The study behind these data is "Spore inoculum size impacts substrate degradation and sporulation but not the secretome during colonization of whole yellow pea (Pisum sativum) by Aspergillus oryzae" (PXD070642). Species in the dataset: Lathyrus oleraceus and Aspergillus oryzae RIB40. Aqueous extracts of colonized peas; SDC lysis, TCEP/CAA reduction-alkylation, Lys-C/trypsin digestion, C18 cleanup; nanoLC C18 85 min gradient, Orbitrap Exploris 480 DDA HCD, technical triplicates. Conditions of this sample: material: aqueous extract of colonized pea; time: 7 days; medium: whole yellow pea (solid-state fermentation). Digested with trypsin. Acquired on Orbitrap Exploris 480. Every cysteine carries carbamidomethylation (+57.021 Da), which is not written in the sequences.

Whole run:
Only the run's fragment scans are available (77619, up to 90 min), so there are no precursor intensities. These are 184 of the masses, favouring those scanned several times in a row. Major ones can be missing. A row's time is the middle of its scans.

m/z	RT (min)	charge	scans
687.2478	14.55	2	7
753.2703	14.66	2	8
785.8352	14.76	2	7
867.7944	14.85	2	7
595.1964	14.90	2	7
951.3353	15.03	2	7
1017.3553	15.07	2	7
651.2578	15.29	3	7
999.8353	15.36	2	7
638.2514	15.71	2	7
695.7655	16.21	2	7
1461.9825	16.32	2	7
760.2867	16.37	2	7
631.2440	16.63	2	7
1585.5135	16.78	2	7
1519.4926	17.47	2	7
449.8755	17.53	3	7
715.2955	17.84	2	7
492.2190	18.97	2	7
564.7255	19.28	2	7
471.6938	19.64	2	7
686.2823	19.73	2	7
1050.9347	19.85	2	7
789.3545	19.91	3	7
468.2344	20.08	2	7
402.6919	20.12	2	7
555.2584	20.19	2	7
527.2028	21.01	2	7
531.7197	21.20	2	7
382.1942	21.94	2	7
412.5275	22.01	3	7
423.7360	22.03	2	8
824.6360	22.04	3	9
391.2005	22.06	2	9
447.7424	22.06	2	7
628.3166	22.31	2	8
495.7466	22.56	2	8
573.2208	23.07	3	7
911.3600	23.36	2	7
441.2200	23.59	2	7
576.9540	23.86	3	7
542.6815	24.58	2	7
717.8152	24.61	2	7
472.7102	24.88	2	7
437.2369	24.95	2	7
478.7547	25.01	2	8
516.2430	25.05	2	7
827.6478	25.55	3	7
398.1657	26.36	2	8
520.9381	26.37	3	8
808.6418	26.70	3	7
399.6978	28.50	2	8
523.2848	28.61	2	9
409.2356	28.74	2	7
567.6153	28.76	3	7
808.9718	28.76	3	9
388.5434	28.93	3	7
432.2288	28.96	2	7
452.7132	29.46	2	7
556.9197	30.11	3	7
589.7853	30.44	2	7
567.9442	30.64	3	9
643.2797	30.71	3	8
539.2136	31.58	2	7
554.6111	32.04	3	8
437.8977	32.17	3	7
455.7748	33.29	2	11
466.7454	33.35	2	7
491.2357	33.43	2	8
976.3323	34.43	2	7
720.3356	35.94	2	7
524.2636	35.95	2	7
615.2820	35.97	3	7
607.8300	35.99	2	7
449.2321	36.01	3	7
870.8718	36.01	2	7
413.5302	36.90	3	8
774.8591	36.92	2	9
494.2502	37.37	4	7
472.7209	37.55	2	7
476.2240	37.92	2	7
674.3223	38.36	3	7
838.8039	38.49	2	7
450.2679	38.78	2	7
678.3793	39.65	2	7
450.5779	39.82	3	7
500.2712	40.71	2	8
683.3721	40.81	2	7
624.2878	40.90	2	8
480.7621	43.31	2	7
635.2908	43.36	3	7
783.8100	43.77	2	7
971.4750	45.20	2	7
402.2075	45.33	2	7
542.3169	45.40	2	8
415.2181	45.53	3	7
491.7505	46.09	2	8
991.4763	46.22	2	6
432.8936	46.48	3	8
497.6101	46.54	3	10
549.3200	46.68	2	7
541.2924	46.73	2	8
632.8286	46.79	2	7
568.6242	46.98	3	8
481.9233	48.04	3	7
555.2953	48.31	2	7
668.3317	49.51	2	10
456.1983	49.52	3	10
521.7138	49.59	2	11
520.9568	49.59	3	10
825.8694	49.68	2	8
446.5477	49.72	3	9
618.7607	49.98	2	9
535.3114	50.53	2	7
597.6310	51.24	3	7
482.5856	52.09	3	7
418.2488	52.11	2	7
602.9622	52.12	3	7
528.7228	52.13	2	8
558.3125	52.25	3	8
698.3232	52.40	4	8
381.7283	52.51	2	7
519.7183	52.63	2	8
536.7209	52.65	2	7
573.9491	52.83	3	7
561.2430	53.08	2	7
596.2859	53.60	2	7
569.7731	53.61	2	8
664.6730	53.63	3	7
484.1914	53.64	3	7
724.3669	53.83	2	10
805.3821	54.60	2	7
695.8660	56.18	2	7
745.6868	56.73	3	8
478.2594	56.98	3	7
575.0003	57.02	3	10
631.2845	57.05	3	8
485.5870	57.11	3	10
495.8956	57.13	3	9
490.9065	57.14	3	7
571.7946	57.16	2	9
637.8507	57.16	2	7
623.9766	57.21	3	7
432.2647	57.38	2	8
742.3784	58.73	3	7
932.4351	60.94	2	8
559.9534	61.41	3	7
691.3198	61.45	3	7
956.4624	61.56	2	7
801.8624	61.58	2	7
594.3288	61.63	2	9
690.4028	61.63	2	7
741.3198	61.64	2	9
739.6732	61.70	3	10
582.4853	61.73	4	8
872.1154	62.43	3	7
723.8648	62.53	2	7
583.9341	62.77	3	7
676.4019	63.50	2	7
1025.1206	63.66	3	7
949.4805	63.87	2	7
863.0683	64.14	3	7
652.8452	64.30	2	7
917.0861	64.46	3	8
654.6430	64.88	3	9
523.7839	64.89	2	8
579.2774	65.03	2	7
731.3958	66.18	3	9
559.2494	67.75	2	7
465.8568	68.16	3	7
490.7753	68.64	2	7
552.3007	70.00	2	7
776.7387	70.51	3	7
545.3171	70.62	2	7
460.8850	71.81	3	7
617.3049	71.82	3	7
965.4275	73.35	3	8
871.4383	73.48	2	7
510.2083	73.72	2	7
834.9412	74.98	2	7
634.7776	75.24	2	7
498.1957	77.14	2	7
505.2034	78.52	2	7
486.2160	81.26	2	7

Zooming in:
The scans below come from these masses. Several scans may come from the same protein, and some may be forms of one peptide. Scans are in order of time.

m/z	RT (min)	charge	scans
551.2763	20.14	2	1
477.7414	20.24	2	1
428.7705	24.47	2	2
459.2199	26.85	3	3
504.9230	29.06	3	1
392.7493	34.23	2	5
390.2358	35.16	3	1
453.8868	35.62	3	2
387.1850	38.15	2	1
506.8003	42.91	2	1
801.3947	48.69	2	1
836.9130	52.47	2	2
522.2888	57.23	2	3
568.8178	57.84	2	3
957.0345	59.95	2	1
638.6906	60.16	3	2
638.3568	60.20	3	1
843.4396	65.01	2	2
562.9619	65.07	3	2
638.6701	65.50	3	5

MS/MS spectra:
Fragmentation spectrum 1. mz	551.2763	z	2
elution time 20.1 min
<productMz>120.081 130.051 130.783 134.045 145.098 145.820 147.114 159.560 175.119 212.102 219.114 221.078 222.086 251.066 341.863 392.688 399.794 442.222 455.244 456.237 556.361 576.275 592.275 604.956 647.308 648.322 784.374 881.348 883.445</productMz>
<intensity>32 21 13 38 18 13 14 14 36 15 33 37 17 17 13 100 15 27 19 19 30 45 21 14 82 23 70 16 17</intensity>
Peptide matches:
#1 FAVHAQASDR | 99%
Fragment ions: 392.688 (y7++) | 647.308 (y6+) | 784.374 (y7+) | 576.275 (y5+) | 175.119 (y1+) | 219.114 (b2+) | 120.081 (immonium F) | 442.222 (y8++) | 455.244 (b4+) | 883.445 (y8+)

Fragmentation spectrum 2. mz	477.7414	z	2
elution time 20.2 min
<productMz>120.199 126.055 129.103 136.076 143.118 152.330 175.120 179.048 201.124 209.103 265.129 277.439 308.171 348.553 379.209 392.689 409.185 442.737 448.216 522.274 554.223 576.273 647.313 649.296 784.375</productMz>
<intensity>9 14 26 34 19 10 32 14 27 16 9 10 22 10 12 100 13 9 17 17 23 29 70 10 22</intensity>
Relative to scan 1, the neutral mass is about 147.07 Da lighter. Shared peaks include scan 1's y1+, y5+, y6+, y7+ and y7++. Moved by the same mass: that scan's b4+ to 308.171 (b3+ here).
Peptide matches:
#1 AVHAQASDR | 99%
Fragment ions: 392.689 (y7++) | 647.313 (y6+) | 175.120 (y1+) | 576.273 (y5+) | 784.375 (y7+) | 308.171 (b3+) | 143.118 (a2+) | 448.216 (y4+) | 209.103 (int HA) | 379.209 (b4+)

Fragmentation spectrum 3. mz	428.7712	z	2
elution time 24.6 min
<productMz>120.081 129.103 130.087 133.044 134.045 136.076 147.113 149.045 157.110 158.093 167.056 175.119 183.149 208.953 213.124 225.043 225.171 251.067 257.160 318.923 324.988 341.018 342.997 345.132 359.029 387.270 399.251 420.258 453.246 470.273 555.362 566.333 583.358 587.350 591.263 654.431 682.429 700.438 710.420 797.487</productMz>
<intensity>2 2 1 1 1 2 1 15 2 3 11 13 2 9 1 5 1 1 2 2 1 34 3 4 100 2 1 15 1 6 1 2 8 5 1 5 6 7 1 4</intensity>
Peptide matches:
#1 RIAEIVR | 90%
Fragment ions: 420.258 (precursor-NH3++) | 175.119 (y1+) | 583.358 (b5+) | 700.438 (y6+) | 470.273 (b4+) | 682.429 (b6+) | 587.350 (y5+) | 654.431 (a6+) | 158.093 (y1-NH3+) | 157.110 (y1-H2O+) | 387.270 (y3+) | 257.160 (y2-NH3+) | 566.333 (b5-NH3+) | 555.362 (a5+) | 453.246 (b4-NH3+)

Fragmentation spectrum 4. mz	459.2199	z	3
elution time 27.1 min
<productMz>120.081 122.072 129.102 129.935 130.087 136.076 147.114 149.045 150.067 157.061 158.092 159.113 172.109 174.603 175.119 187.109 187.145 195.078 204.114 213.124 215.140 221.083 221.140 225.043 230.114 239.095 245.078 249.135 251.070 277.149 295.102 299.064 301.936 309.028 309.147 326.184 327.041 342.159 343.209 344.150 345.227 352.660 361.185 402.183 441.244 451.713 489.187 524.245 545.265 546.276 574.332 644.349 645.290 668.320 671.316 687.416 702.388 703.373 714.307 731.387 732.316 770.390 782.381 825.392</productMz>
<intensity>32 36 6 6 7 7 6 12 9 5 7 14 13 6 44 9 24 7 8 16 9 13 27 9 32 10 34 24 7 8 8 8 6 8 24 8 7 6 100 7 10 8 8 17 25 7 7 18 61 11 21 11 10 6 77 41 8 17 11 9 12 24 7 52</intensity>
Peptide matches:
#1 FGHM[Oxidation]GVSVSDPAR | 98%
Fragment ions: 343.209 (y3+) | 545.265 (y5+) | 175.119 (y1+) | 120.081 (immonium F) | 172.109 (y3++) | 732.316 (b7+) | 714.307 (b7-H2O+) | 645.290 (b6+) | 326.184 (y3-NH3+) | 489.187 (b4+) | 158.092 (y1-NH3+) | 342.159 (b3+) | 668.320 (b7-CH4SO+)

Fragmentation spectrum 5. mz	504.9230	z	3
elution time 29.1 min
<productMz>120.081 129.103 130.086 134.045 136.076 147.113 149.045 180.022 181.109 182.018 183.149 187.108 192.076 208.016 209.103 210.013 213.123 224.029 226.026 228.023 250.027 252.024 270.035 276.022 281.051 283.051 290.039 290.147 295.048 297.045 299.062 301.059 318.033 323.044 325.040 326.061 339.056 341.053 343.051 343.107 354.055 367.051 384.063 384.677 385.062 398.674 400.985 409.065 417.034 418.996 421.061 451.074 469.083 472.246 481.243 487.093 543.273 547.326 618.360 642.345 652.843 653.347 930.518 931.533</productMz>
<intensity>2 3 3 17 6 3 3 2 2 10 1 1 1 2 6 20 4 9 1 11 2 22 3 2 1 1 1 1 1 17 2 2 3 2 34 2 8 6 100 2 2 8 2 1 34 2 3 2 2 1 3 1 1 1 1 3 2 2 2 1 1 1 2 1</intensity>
Peptide matches:
#1 AHYAESHVAPGFVK | 70%
#2 anything else | 30%
Fragment ions: 136.076 (immonium Y) | 209.103 (b2+) | 147.113 (y1+) | 129.103 (y1-H2O+) | 130.086 (y1-NH3+) | 398.674 (b7++) | 547.326 (y5+) | 120.081 (immonium F) | 181.109 (a2+) | 618.360 (y6+) | 653.347 (y12++ M+1) | 652.843 (y12++) | 481.243 (y13+++)

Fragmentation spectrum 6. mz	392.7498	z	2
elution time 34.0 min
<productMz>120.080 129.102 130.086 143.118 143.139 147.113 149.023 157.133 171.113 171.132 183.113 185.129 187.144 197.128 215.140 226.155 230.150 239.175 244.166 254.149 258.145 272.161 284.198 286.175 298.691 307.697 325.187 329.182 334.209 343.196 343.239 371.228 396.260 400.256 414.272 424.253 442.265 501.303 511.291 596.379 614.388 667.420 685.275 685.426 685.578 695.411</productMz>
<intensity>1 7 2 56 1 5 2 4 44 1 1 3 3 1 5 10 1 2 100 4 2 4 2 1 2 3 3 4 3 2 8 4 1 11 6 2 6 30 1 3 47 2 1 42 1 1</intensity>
Peptide matches:
#1 ALVTGVPK | 99%
Fragment ions: 244.166 (y2+) | 501.303 (y5+) | 400.256 (y4+) | 226.155 (y2-H2O+) | 129.102 (y1-H2O+) | 442.265 (b5+) | 414.272 (a5+) | 147.113 (y1+) | 157.133 (a2+) | 254.149 (int GVP) | 371.228 (int LVTG) | 185.129 (b2+) | 284.198 (b3+) | 424.253 (b5-H2O+) | 258.145 (int VTG) | 130.086 (y1-NH3+)

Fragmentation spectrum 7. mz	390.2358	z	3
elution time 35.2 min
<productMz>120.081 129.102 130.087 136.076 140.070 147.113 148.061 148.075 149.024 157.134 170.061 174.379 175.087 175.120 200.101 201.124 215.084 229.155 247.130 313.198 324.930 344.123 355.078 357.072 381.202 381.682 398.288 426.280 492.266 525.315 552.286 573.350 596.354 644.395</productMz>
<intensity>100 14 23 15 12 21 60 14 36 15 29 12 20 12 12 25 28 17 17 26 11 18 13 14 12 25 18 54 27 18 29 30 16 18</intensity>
Peptide matches:
#1 RGVIFAAGLHK | 99%
Fragment ions: 120.081 (immonium F) | 426.280 (b4+) | 573.350 (b5+) | 313.198 (b3+) | 130.087 (y1-NH3+) | 147.113 (y1+) | 525.315 (y5+) | 398.288 (a4+) | 596.354 (y6+) | 129.102 (y1-H2O+) | 200.101 (int AAG)

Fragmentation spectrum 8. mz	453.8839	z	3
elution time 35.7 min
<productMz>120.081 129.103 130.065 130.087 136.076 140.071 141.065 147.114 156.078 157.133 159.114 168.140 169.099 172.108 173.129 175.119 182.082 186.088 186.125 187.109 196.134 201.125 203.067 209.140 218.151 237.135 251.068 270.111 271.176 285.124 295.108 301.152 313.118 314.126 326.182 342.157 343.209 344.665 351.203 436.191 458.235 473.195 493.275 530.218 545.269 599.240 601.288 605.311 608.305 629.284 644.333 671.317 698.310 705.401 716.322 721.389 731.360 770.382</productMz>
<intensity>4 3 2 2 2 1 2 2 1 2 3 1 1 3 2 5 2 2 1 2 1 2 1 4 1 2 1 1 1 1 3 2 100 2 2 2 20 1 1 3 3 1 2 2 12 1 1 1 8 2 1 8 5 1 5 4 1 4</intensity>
Compared with scan 4, the neutral mass is about 16.01 Da lighter. Recurring here: scan 4's b3+, y1+, y3+, y3++ and y5+. Shifted by that mass: scan 4's b6+ to 629.284, b7+ to 716.322.
Peptide matches:
#1 FGHMGVSVSDPAR | 90%
Fragment ions: 343.209 (y3+) | 545.269 (y5+) | 175.119 (y1+) | 698.310 (b7-H2O+) | 716.322 (b7+) | 120.081 (immonium F) | 458.235 (y4+) | 172.108 (y3++) | 342.157 (b3+) | 326.182 (y3-NH3+) | 629.284 (b6+) | 530.218 (b5+) | 731.360 (y7+) | 601.288 (a6+) | 644.333 (y6+) | 473.195 (b4+)
Another precursor seems to contribute: GGAIDAAGFK/2 at m/z 453.74, with 147.114 (y1+) | 186.088 (b3+) | 351.203 (y3+) | 493.275 (y5+) | 608.305 (y6+) | 721.389 (y7+)

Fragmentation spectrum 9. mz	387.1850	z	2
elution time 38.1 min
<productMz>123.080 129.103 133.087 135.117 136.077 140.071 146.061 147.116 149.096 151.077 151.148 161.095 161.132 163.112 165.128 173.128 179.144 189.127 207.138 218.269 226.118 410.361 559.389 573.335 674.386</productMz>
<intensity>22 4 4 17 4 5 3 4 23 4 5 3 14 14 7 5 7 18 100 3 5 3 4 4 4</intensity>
Peptide matches: unidentified

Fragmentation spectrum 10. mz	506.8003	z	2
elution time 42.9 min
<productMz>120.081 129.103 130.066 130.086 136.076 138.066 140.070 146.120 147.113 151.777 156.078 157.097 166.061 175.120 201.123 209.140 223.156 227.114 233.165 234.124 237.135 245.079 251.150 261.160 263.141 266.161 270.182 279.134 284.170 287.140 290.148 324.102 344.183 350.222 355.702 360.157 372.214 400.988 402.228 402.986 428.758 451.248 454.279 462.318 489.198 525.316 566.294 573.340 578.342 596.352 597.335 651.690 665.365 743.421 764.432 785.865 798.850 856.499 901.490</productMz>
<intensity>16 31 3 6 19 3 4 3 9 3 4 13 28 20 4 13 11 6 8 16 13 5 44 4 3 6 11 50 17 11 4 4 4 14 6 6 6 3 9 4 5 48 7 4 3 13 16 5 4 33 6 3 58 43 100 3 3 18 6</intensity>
Relative to scan 7, this peptide measures about 156.10 Da lighter. Shared peaks include scan 7's y1+, y5+ and y6+. Shifted by that mass: scan 7's b3+ to 157.097 (b2+ here), b4+ to 270.182 (b3+ here).
Peptide matches:
#1 GVIFAAGLHK | 99%
Fragment ions: 743.421 (y7+) | 596.352 (y6+) | 129.103 (a2+) | 856.499 (y8+) | 284.170 (y2+) | 120.081 (immonium F) | 525.316 (y5+) | 157.097 (b2+) | 270.182 (b3+) | 147.113 (y1+) | 454.279 (y4+) | 372.214 (y7++) | 130.086 (y1-NH3+) | 266.161 (y2-H2O+) | 428.758 (y8++) | 290.148 (int FAA)

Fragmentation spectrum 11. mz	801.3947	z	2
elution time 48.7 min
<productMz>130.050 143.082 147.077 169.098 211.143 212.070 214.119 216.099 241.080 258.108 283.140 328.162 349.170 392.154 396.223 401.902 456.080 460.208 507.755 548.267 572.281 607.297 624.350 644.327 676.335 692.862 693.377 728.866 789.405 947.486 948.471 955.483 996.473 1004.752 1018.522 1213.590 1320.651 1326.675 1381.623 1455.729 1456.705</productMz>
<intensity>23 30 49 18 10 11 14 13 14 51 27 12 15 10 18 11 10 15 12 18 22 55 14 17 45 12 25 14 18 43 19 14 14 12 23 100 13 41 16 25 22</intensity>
Peptide matches:
#1 APIGERPSFEEIEQ | 90%
Fragment ions: 1213.590 (b11+) | 607.297 (b11++) | 258.108 (y2-H2O+) | 147.077 (y1+) | 1326.675 (b12+) | 1455.729 (b13+) | 130.050 (y1-NH3+) | 169.098 (b2+) | 624.350 (b6+) | 211.143 (int PI)

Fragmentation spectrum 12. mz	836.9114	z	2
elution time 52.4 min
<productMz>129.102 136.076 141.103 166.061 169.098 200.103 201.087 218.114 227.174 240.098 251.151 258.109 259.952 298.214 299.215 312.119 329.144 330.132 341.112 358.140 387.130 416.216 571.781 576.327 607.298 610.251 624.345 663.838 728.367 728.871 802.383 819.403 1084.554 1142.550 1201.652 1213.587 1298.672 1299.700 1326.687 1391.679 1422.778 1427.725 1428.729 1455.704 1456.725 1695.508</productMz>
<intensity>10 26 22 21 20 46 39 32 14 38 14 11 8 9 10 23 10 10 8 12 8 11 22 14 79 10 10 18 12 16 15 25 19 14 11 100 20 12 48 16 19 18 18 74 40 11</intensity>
Relative to scan 11, the neutral mass is about 71.03 Da heavier. Recurring here: scan 11's b2+, b6+, b11+, b11++, b12+ and b13+. Shifted by that mass: that scan's y1+ to 218.114 (y2+ here).
Peptide matches:
#1 APIGERPSFEEIEQA | 90%
Fragment ions: 1213.587 (b11+) | 607.298 (b11++) | 1455.704 (b13+) | 1326.687 (b12+) | 200.103 (y2-H2O+) | 201.087 (y2-NH3+) | 240.098 (int EQ-H2O) | 218.114 (y2+) | 141.103 (a2+) | 1298.672 (a12+) | 169.098 (b2+) | 1084.554 (b10+) | 663.838 (b12++) | 1428.729 (a13+ M+1) | 1427.725 (a13+) | 728.871 (b13++ M+1) | 728.367 (b13++) | 258.109 (int EQ) | 329.144 (y3-H2O+) | 624.345 (b6+) | 330.132 (y3-NH3+)

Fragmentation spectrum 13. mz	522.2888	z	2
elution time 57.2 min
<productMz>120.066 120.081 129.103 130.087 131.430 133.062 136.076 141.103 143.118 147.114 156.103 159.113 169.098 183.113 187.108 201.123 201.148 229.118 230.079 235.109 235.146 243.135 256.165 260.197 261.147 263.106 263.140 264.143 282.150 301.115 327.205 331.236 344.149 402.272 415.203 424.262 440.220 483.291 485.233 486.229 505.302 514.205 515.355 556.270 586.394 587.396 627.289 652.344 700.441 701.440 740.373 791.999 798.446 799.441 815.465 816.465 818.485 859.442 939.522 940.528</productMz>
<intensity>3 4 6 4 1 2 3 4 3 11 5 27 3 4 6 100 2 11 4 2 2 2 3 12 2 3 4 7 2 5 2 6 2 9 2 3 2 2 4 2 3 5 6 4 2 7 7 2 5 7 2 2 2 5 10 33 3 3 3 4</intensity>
Peptide matches:
#1 DIDNAIAALK | 99%
Fragment ions: 201.123 (a2+) | 260.197 (y2+) | 147.114 (y1+) | 229.118 (b2+) | 815.465 (y8+) | 402.272 (y4+) | 129.103 (y1-H2O+) | 331.236 (y3+) | 515.355 (y5+) | 301.115 (int DNA) | 700.441 (y7+) | 130.087 (y1-NH3+) | 230.079 (int DN) | 256.165 (int AIA) | 798.446 (y8-NH3+) | 586.394 (y6+) | 344.149 (b3+) | 327.205 (int AIAA)

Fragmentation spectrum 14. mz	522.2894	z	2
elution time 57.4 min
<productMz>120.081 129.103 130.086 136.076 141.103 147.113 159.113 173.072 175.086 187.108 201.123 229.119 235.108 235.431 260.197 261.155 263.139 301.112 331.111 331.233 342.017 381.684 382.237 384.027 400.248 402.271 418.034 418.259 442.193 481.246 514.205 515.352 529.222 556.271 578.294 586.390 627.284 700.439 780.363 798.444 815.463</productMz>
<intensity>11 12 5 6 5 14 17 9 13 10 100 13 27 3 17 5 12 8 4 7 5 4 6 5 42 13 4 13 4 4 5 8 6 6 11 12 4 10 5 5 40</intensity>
Same precursor as scan 13 and at about the same time. Shared peaks include that scan's y1+, y2+, y3+, y4+, y5+, y6+, y7+ and y8+.
Peptide matches:
#1 DIDNAIAALK | 99%
Fragment ions: 201.123 (a2+) | 815.463 (y8+) | 260.197 (y2+) | 147.113 (y1+) | 229.119 (b2+) | 402.271 (y4+) | 586.390 (y6+) | 129.103 (y1-H2O+) | 700.439 (y7+) | 301.112 (int DNA) | 515.352 (y5+) | 331.233 (y3+) | 529.222 (b5+) | 130.086 (y1-NH3+) | 798.444 (y8-NH3+)

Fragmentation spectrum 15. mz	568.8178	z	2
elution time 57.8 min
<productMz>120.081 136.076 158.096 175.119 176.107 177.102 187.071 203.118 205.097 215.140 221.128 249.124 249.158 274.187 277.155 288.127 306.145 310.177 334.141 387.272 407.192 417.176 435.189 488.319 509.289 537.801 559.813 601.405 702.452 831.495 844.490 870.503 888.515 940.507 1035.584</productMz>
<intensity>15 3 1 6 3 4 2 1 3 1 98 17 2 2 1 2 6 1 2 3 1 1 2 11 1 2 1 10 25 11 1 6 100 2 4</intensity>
Peptide matches:
#1 TFGETLTLVR | 99%
Fragment ions: 888.515 (y8+) | 221.128 (a2+) | 702.452 (y6+) | 249.124 (b2+) | 120.081 (immonium F) | 488.319 (y4+) | 831.495 (y7+) | 601.405 (y5+) | 175.119 (y1+) | 306.145 (b3+) | 870.503 (y8-H2O+) | 177.102 (int FG-CO) | 1035.584 (y9+) | 387.272 (y3+) | 205.097 (int FG) | 187.071 (int GE) | 274.187 (y2+) | 334.141 (int FGE) | 435.189 (b4+) | 407.192 (a4+) | 509.289 (y9-H2O++) | 559.813 (precursor-H2O++) | 417.176 (b4-H2O+) | 215.140 (int TL)

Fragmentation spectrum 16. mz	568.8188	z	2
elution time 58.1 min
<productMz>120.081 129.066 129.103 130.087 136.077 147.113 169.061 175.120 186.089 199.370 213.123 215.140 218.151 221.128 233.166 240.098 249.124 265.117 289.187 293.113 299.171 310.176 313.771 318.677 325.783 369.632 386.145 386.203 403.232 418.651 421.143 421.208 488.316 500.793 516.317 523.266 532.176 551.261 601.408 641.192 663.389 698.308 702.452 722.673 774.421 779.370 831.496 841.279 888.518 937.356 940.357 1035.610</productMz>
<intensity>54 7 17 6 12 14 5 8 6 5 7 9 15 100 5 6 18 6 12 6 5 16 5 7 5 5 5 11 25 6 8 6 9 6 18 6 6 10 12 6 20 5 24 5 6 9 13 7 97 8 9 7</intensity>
The same precursor as scan 15 and at about the same time. Recurring here: that scan's b2+, y1+, y4+, y5+, y6+, y7+ and y8+.
Peptide matches:
#1 TFGETLTLVR | 99%
Fragment ions: 221.128 (a2+) | 888.518 (y8+) | 120.081 (immonium F) | 702.452 (y6+) | 249.124 (b2+) | 831.496 (y7+) | 601.408 (y5+) | 215.140 (int TL) | 488.316 (y4+) | 175.120 (y1+)

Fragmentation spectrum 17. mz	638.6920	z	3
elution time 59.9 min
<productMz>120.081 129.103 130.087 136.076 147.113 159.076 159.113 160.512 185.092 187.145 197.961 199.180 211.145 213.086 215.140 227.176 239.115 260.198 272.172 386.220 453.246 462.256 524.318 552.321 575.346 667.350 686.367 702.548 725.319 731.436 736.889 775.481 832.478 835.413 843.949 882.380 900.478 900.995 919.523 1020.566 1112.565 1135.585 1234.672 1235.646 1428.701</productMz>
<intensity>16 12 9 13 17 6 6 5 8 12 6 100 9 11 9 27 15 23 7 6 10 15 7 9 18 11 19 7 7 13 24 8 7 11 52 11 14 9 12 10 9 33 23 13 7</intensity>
Peptide matches:
#1 IITITHVDTSTGVLSDIK via the M+1 peak | 99%
Fragment ions: 199.180 (a2+) | 843.949 (y16++) | 1135.585 (y11+) | 227.176 (b2+) | 736.889 (y14++) | 260.198 (y2+) | 1234.672 (y12+) | 686.367 (y13++) | 575.346 (y5+) | 147.113 (y1+) | 239.115 (int TH) | 462.256 (y4+) | 900.478 (y17++) | 731.436 (y7+) | 919.523 (y9+) | 129.103 (y1-H2O+) | 187.145 (int IT-CO) | 453.246 (int TITH) | 1020.566 (y10+) | 215.140 (int IT) | 130.087 (y1-NH3+) | 832.478 (y8+) | 159.076 (int TG)

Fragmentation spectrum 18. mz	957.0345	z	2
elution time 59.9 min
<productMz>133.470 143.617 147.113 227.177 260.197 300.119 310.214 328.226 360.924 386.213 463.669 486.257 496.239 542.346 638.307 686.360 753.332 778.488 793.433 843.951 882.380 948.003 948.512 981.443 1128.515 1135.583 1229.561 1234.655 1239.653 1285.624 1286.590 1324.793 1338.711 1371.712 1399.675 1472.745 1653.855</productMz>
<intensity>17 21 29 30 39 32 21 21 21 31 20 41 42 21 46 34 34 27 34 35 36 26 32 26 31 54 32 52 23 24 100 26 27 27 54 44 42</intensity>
Peptide matches:
#1 IITITHVDTSTGVLSDIK | 99%
Fragment ions: 1135.583 (y11+) | 1234.655 (y12+) | 1472.745 (y14+) | 1653.855 (b16+) | 260.197 (y2+) | 843.951 (y16++) | 793.433 (y15++) | 686.360 (y13++) | 948.512 (precursor-NH3++) | 227.177 (b2+) | 147.113 (y1+) | 1338.711 (b13+) | 778.488 (b7+) | 1371.712 (y13+) | 1239.653 (b12+) | 328.226 (b3+) | 310.214 (b3-H2O+) | 542.346 (b5+)

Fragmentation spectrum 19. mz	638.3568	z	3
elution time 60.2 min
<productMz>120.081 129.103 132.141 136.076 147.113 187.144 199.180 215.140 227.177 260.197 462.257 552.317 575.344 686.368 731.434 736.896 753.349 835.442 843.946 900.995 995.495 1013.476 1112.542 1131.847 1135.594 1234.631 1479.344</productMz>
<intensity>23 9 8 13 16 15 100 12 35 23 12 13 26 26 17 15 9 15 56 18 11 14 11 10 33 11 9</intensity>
The same neutral mass as scan 18, in a different charge state and at about the same time. Recurring here: that scan's b2+, y1+, y2+, y11+, y12+, y13++ and y16++.
Peptide matches:
#1 IITITHVDTSTGVLSDIK | 99%
Fragment ions: 199.180 (a2+) | 843.946 (y16++) | 227.177 (b2+) | 1135.594 (y11+) | 575.344 (y5+) | 686.368 (y13++) | 260.197 (y2+) | 731.434 (y7+) | 147.113 (y1+) | 736.896 (y14++) | 835.442 (y16-NH3++) | 187.144 (int IT-CO) | 462.257 (y4+) | 215.140 (int IT) | 1234.631 (y12+) | 129.103 (y1-H2O+)

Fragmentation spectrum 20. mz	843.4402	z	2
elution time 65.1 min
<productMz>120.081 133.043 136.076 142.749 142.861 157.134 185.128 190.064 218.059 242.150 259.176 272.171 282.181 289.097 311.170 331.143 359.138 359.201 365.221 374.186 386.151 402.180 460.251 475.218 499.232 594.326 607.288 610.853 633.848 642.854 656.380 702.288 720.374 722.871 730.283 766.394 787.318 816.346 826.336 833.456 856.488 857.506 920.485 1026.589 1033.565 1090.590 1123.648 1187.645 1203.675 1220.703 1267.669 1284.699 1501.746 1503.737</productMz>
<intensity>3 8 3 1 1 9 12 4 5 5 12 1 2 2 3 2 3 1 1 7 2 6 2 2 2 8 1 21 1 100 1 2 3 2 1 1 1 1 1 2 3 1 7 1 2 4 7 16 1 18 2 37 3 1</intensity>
Peptide matches:
#1 AIGCPPGLSILM[Oxidation]TSPR | 99%
Fragment ions: 642.854 (y12++) | 1284.699 (y12+) | 610.853 (y12-CH4SO++) | 1220.703 (y12-CH4SO+) | 1187.645 (y11+) | 185.128 (b2+) | 157.134 (a2+) | 133.043 (immonium C(cam)) | 594.326 (y11++) | 374.186 (a4+) | 1123.648 (y11-CH4SO+) | 920.485 (y8+) | 402.180 (b4+) | 242.150 (b3+) | 218.059 (int GC) | 190.064 (int GC-CO) | 1090.590 (y10+) | 720.374 (y6+) | 856.488 (y8-CH4SO+) | 1501.746 (y14+) | 499.232 (b5+) | 722.871 (y13++) | 460.251 (y4+) | 833.456 (y7+) | 1267.669 (y12-NH3+) | 1033.565 (y9+) | 331.143 (int IGC) | 633.848 (y12-H2O++) | 607.288 (y5+) | 272.171 (y2+) | 1026.589 (y10-CH4SO+) | 766.394 (b8+) | 365.221 (int PPGL) | 359.201 (y3+)

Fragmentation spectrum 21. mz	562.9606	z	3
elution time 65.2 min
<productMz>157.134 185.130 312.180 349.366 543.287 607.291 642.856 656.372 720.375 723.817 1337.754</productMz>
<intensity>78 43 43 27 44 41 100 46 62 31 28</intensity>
Peptide matches:
#1 AIGCPPGLSILM[Oxidation]TSPR via the M+1 peak | 80%
#2 anything else | 20%
Fragment ions: 642.856 (y12++) | 157.134 (a2+) | 720.375 (y6+) | 656.372 (y6-CH4SO+) | 543.287 (y5-CH4SO+) | 185.130 (b2+) | 607.291 (y5+)

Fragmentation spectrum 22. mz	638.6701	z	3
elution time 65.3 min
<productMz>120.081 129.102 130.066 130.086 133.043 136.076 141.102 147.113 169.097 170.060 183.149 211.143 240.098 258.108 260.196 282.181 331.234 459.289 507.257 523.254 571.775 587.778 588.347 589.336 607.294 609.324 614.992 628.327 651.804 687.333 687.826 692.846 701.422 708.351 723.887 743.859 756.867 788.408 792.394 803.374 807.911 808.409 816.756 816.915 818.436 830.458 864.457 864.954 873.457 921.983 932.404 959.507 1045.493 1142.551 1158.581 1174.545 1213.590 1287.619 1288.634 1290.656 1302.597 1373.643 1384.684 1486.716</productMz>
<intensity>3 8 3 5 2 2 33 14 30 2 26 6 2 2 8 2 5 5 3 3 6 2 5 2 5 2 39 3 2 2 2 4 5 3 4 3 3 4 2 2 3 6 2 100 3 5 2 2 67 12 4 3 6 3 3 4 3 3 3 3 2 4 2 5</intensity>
Compared with scan 12, the neutral mass is about 241.18 Da heavier. The peaks in common include that scan's b2+, b11+ and b11++. Shifted by that mass: that scan's y2+ to 459.289 (y4+ here).
Peptide matches:
#1 APIGERPSFEEIEQALK | 99%
Fragment ions: 816.915 (y14++) | 873.457 (y15++) | 614.992 (y16+++) | 141.102 (a2+) | 169.097 (b2+) | 183.149 (int PI-CO) | 147.113 (y1+) | 921.983 (y16++) | 260.196 (y2+) | 129.102 (y1-H2O+) | 211.143 (int PI) | 808.409 (y14-NH3++) | 701.422 (y6+) | 830.458 (y7+) | 130.086 (y1-NH3+) | 588.347 (y5+) | 607.294 (b11++) | 459.289 (y4+) | 331.234 (y3+) | 788.408 (y13++) | 723.887 (y12++) | 1213.590 (b11+) | 1290.656 (y11+) | 807.911 (y14-H2O++) | 120.081 (immonium F) | 959.507 (y8+) | 282.181 (b3+) | 792.394 (b14++) | 864.954 (y15-NH3++) | 240.098 (int EQ-H2O) | 864.457 (y15-H2O++) | 258.108 (int EQ)

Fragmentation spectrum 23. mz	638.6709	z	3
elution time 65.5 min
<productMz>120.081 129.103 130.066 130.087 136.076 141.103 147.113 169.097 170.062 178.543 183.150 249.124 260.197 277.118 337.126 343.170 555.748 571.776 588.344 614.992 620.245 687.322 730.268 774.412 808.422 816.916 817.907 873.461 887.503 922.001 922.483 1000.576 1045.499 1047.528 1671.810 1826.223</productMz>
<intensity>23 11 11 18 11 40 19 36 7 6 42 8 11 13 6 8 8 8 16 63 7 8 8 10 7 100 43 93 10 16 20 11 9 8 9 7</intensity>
The same precursor as scan 22 and at about the same time. Shared peaks include scan 22's b2+, y1+, y2+, y5+, y14++, y15++, y16++ and y16+++.
Peptide matches:
#1 APIGERPSFEEIEQALK | 90%
Fragment ions: 816.916 (y14++) | 873.461 (y15++) | 614.992 (y16+++) | 141.103 (a2+) | 169.097 (b2+) | 120.081 (immonium F) | 147.113 (y1+) | 130.087 (y1-NH3+) | 922.001 (y16++) | 588.344 (y5+) | 277.118 (int FE) | 129.103 (y1-H2O+) | 260.197 (y2+) | 249.124 (int FE-CO) | 808.422 (b8+)

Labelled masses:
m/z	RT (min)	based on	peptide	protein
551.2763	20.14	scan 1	FAVHAQASDR	alanine--glyoxylate transaminase (Q2UBN8)
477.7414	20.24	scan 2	AVHAQASDR	alanine--glyoxylate transaminase (Q2UBN8)
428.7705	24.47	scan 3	RIAEIVR	alanine--glyoxylate transaminase (Q2UBN8)
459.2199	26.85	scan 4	FGHM[Oxidation]GVSVSDPAR	alanine--glyoxylate transaminase (Q2UBN8)
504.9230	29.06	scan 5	AHYAESHVAPGFVK (uncertain)	alanine--glyoxylate transaminase (Q2UBN8), if the peptide is right
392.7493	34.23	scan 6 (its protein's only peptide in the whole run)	ALVTGVPK	Protein kinase domain-containing protein (A0A9D4Y788) (rests on one peptide)
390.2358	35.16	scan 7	RGVIFAAGLHK	alanine--glyoxylate transaminase (Q2UBN8)
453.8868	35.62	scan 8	FGHMGVSVSDPAR	alanine--glyoxylate transaminase (Q2UBN8)
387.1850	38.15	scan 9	unassigned	-
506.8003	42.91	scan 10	GVIFAAGLHK	alanine--glyoxylate transaminase (Q2UBN8)
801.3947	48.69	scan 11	APIGERPSFEEIEQ	alanine--glyoxylate transaminase (Q2UBN8)
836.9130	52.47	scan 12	APIGERPSFEEIEQA	alanine--glyoxylate transaminase (Q2UBN8)
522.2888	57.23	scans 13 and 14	DIDNAIAALK	alanine--glyoxylate transaminase (Q2UBN8)
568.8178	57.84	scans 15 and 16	TFGETLTLVR	alanine--glyoxylate transaminase (Q2UBN8)
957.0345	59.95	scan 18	IITITHVDTSTGVLSDIK	alanine--glyoxylate transaminase (Q2UBN8)
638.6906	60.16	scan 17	IITITHVDTSTGVLSDIK via the M+1 peak	alanine--glyoxylate transaminase (Q2UBN8)
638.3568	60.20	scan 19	IITITHVDTSTGVLSDIK	alanine--glyoxylate transaminase (Q2UBN8)
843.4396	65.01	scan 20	AIGCPPGLSILM[Oxidation]TSPR	alanine--glyoxylate transaminase (Q2UBN8)
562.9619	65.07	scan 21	AIGCPPGLSILM[Oxidation]TSPR via the M+1 peak (uncertain)	alanine--glyoxylate transaminase (Q2UBN8), if the peptide is right
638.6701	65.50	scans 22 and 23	APIGERPSFEEIEQALK	alanine--glyoxylate transaminase (Q2UBN8)

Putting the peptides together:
- Scans 1, 2, 3, 4, 7, 8, 10, 11, 12, 13, 14, 15, 16, 17, 18, 19, 20, 22 and 23: 13 peptides of alanine--glyoxylate transaminase (AO090012000926, Q2UBN8). These scans cover residues 108-117, 182-198, 204-228, 266-281, 345-354, 399-409, 418-430 and 432-441 of its 453 residues. Scans 5 and 21 may belong here too.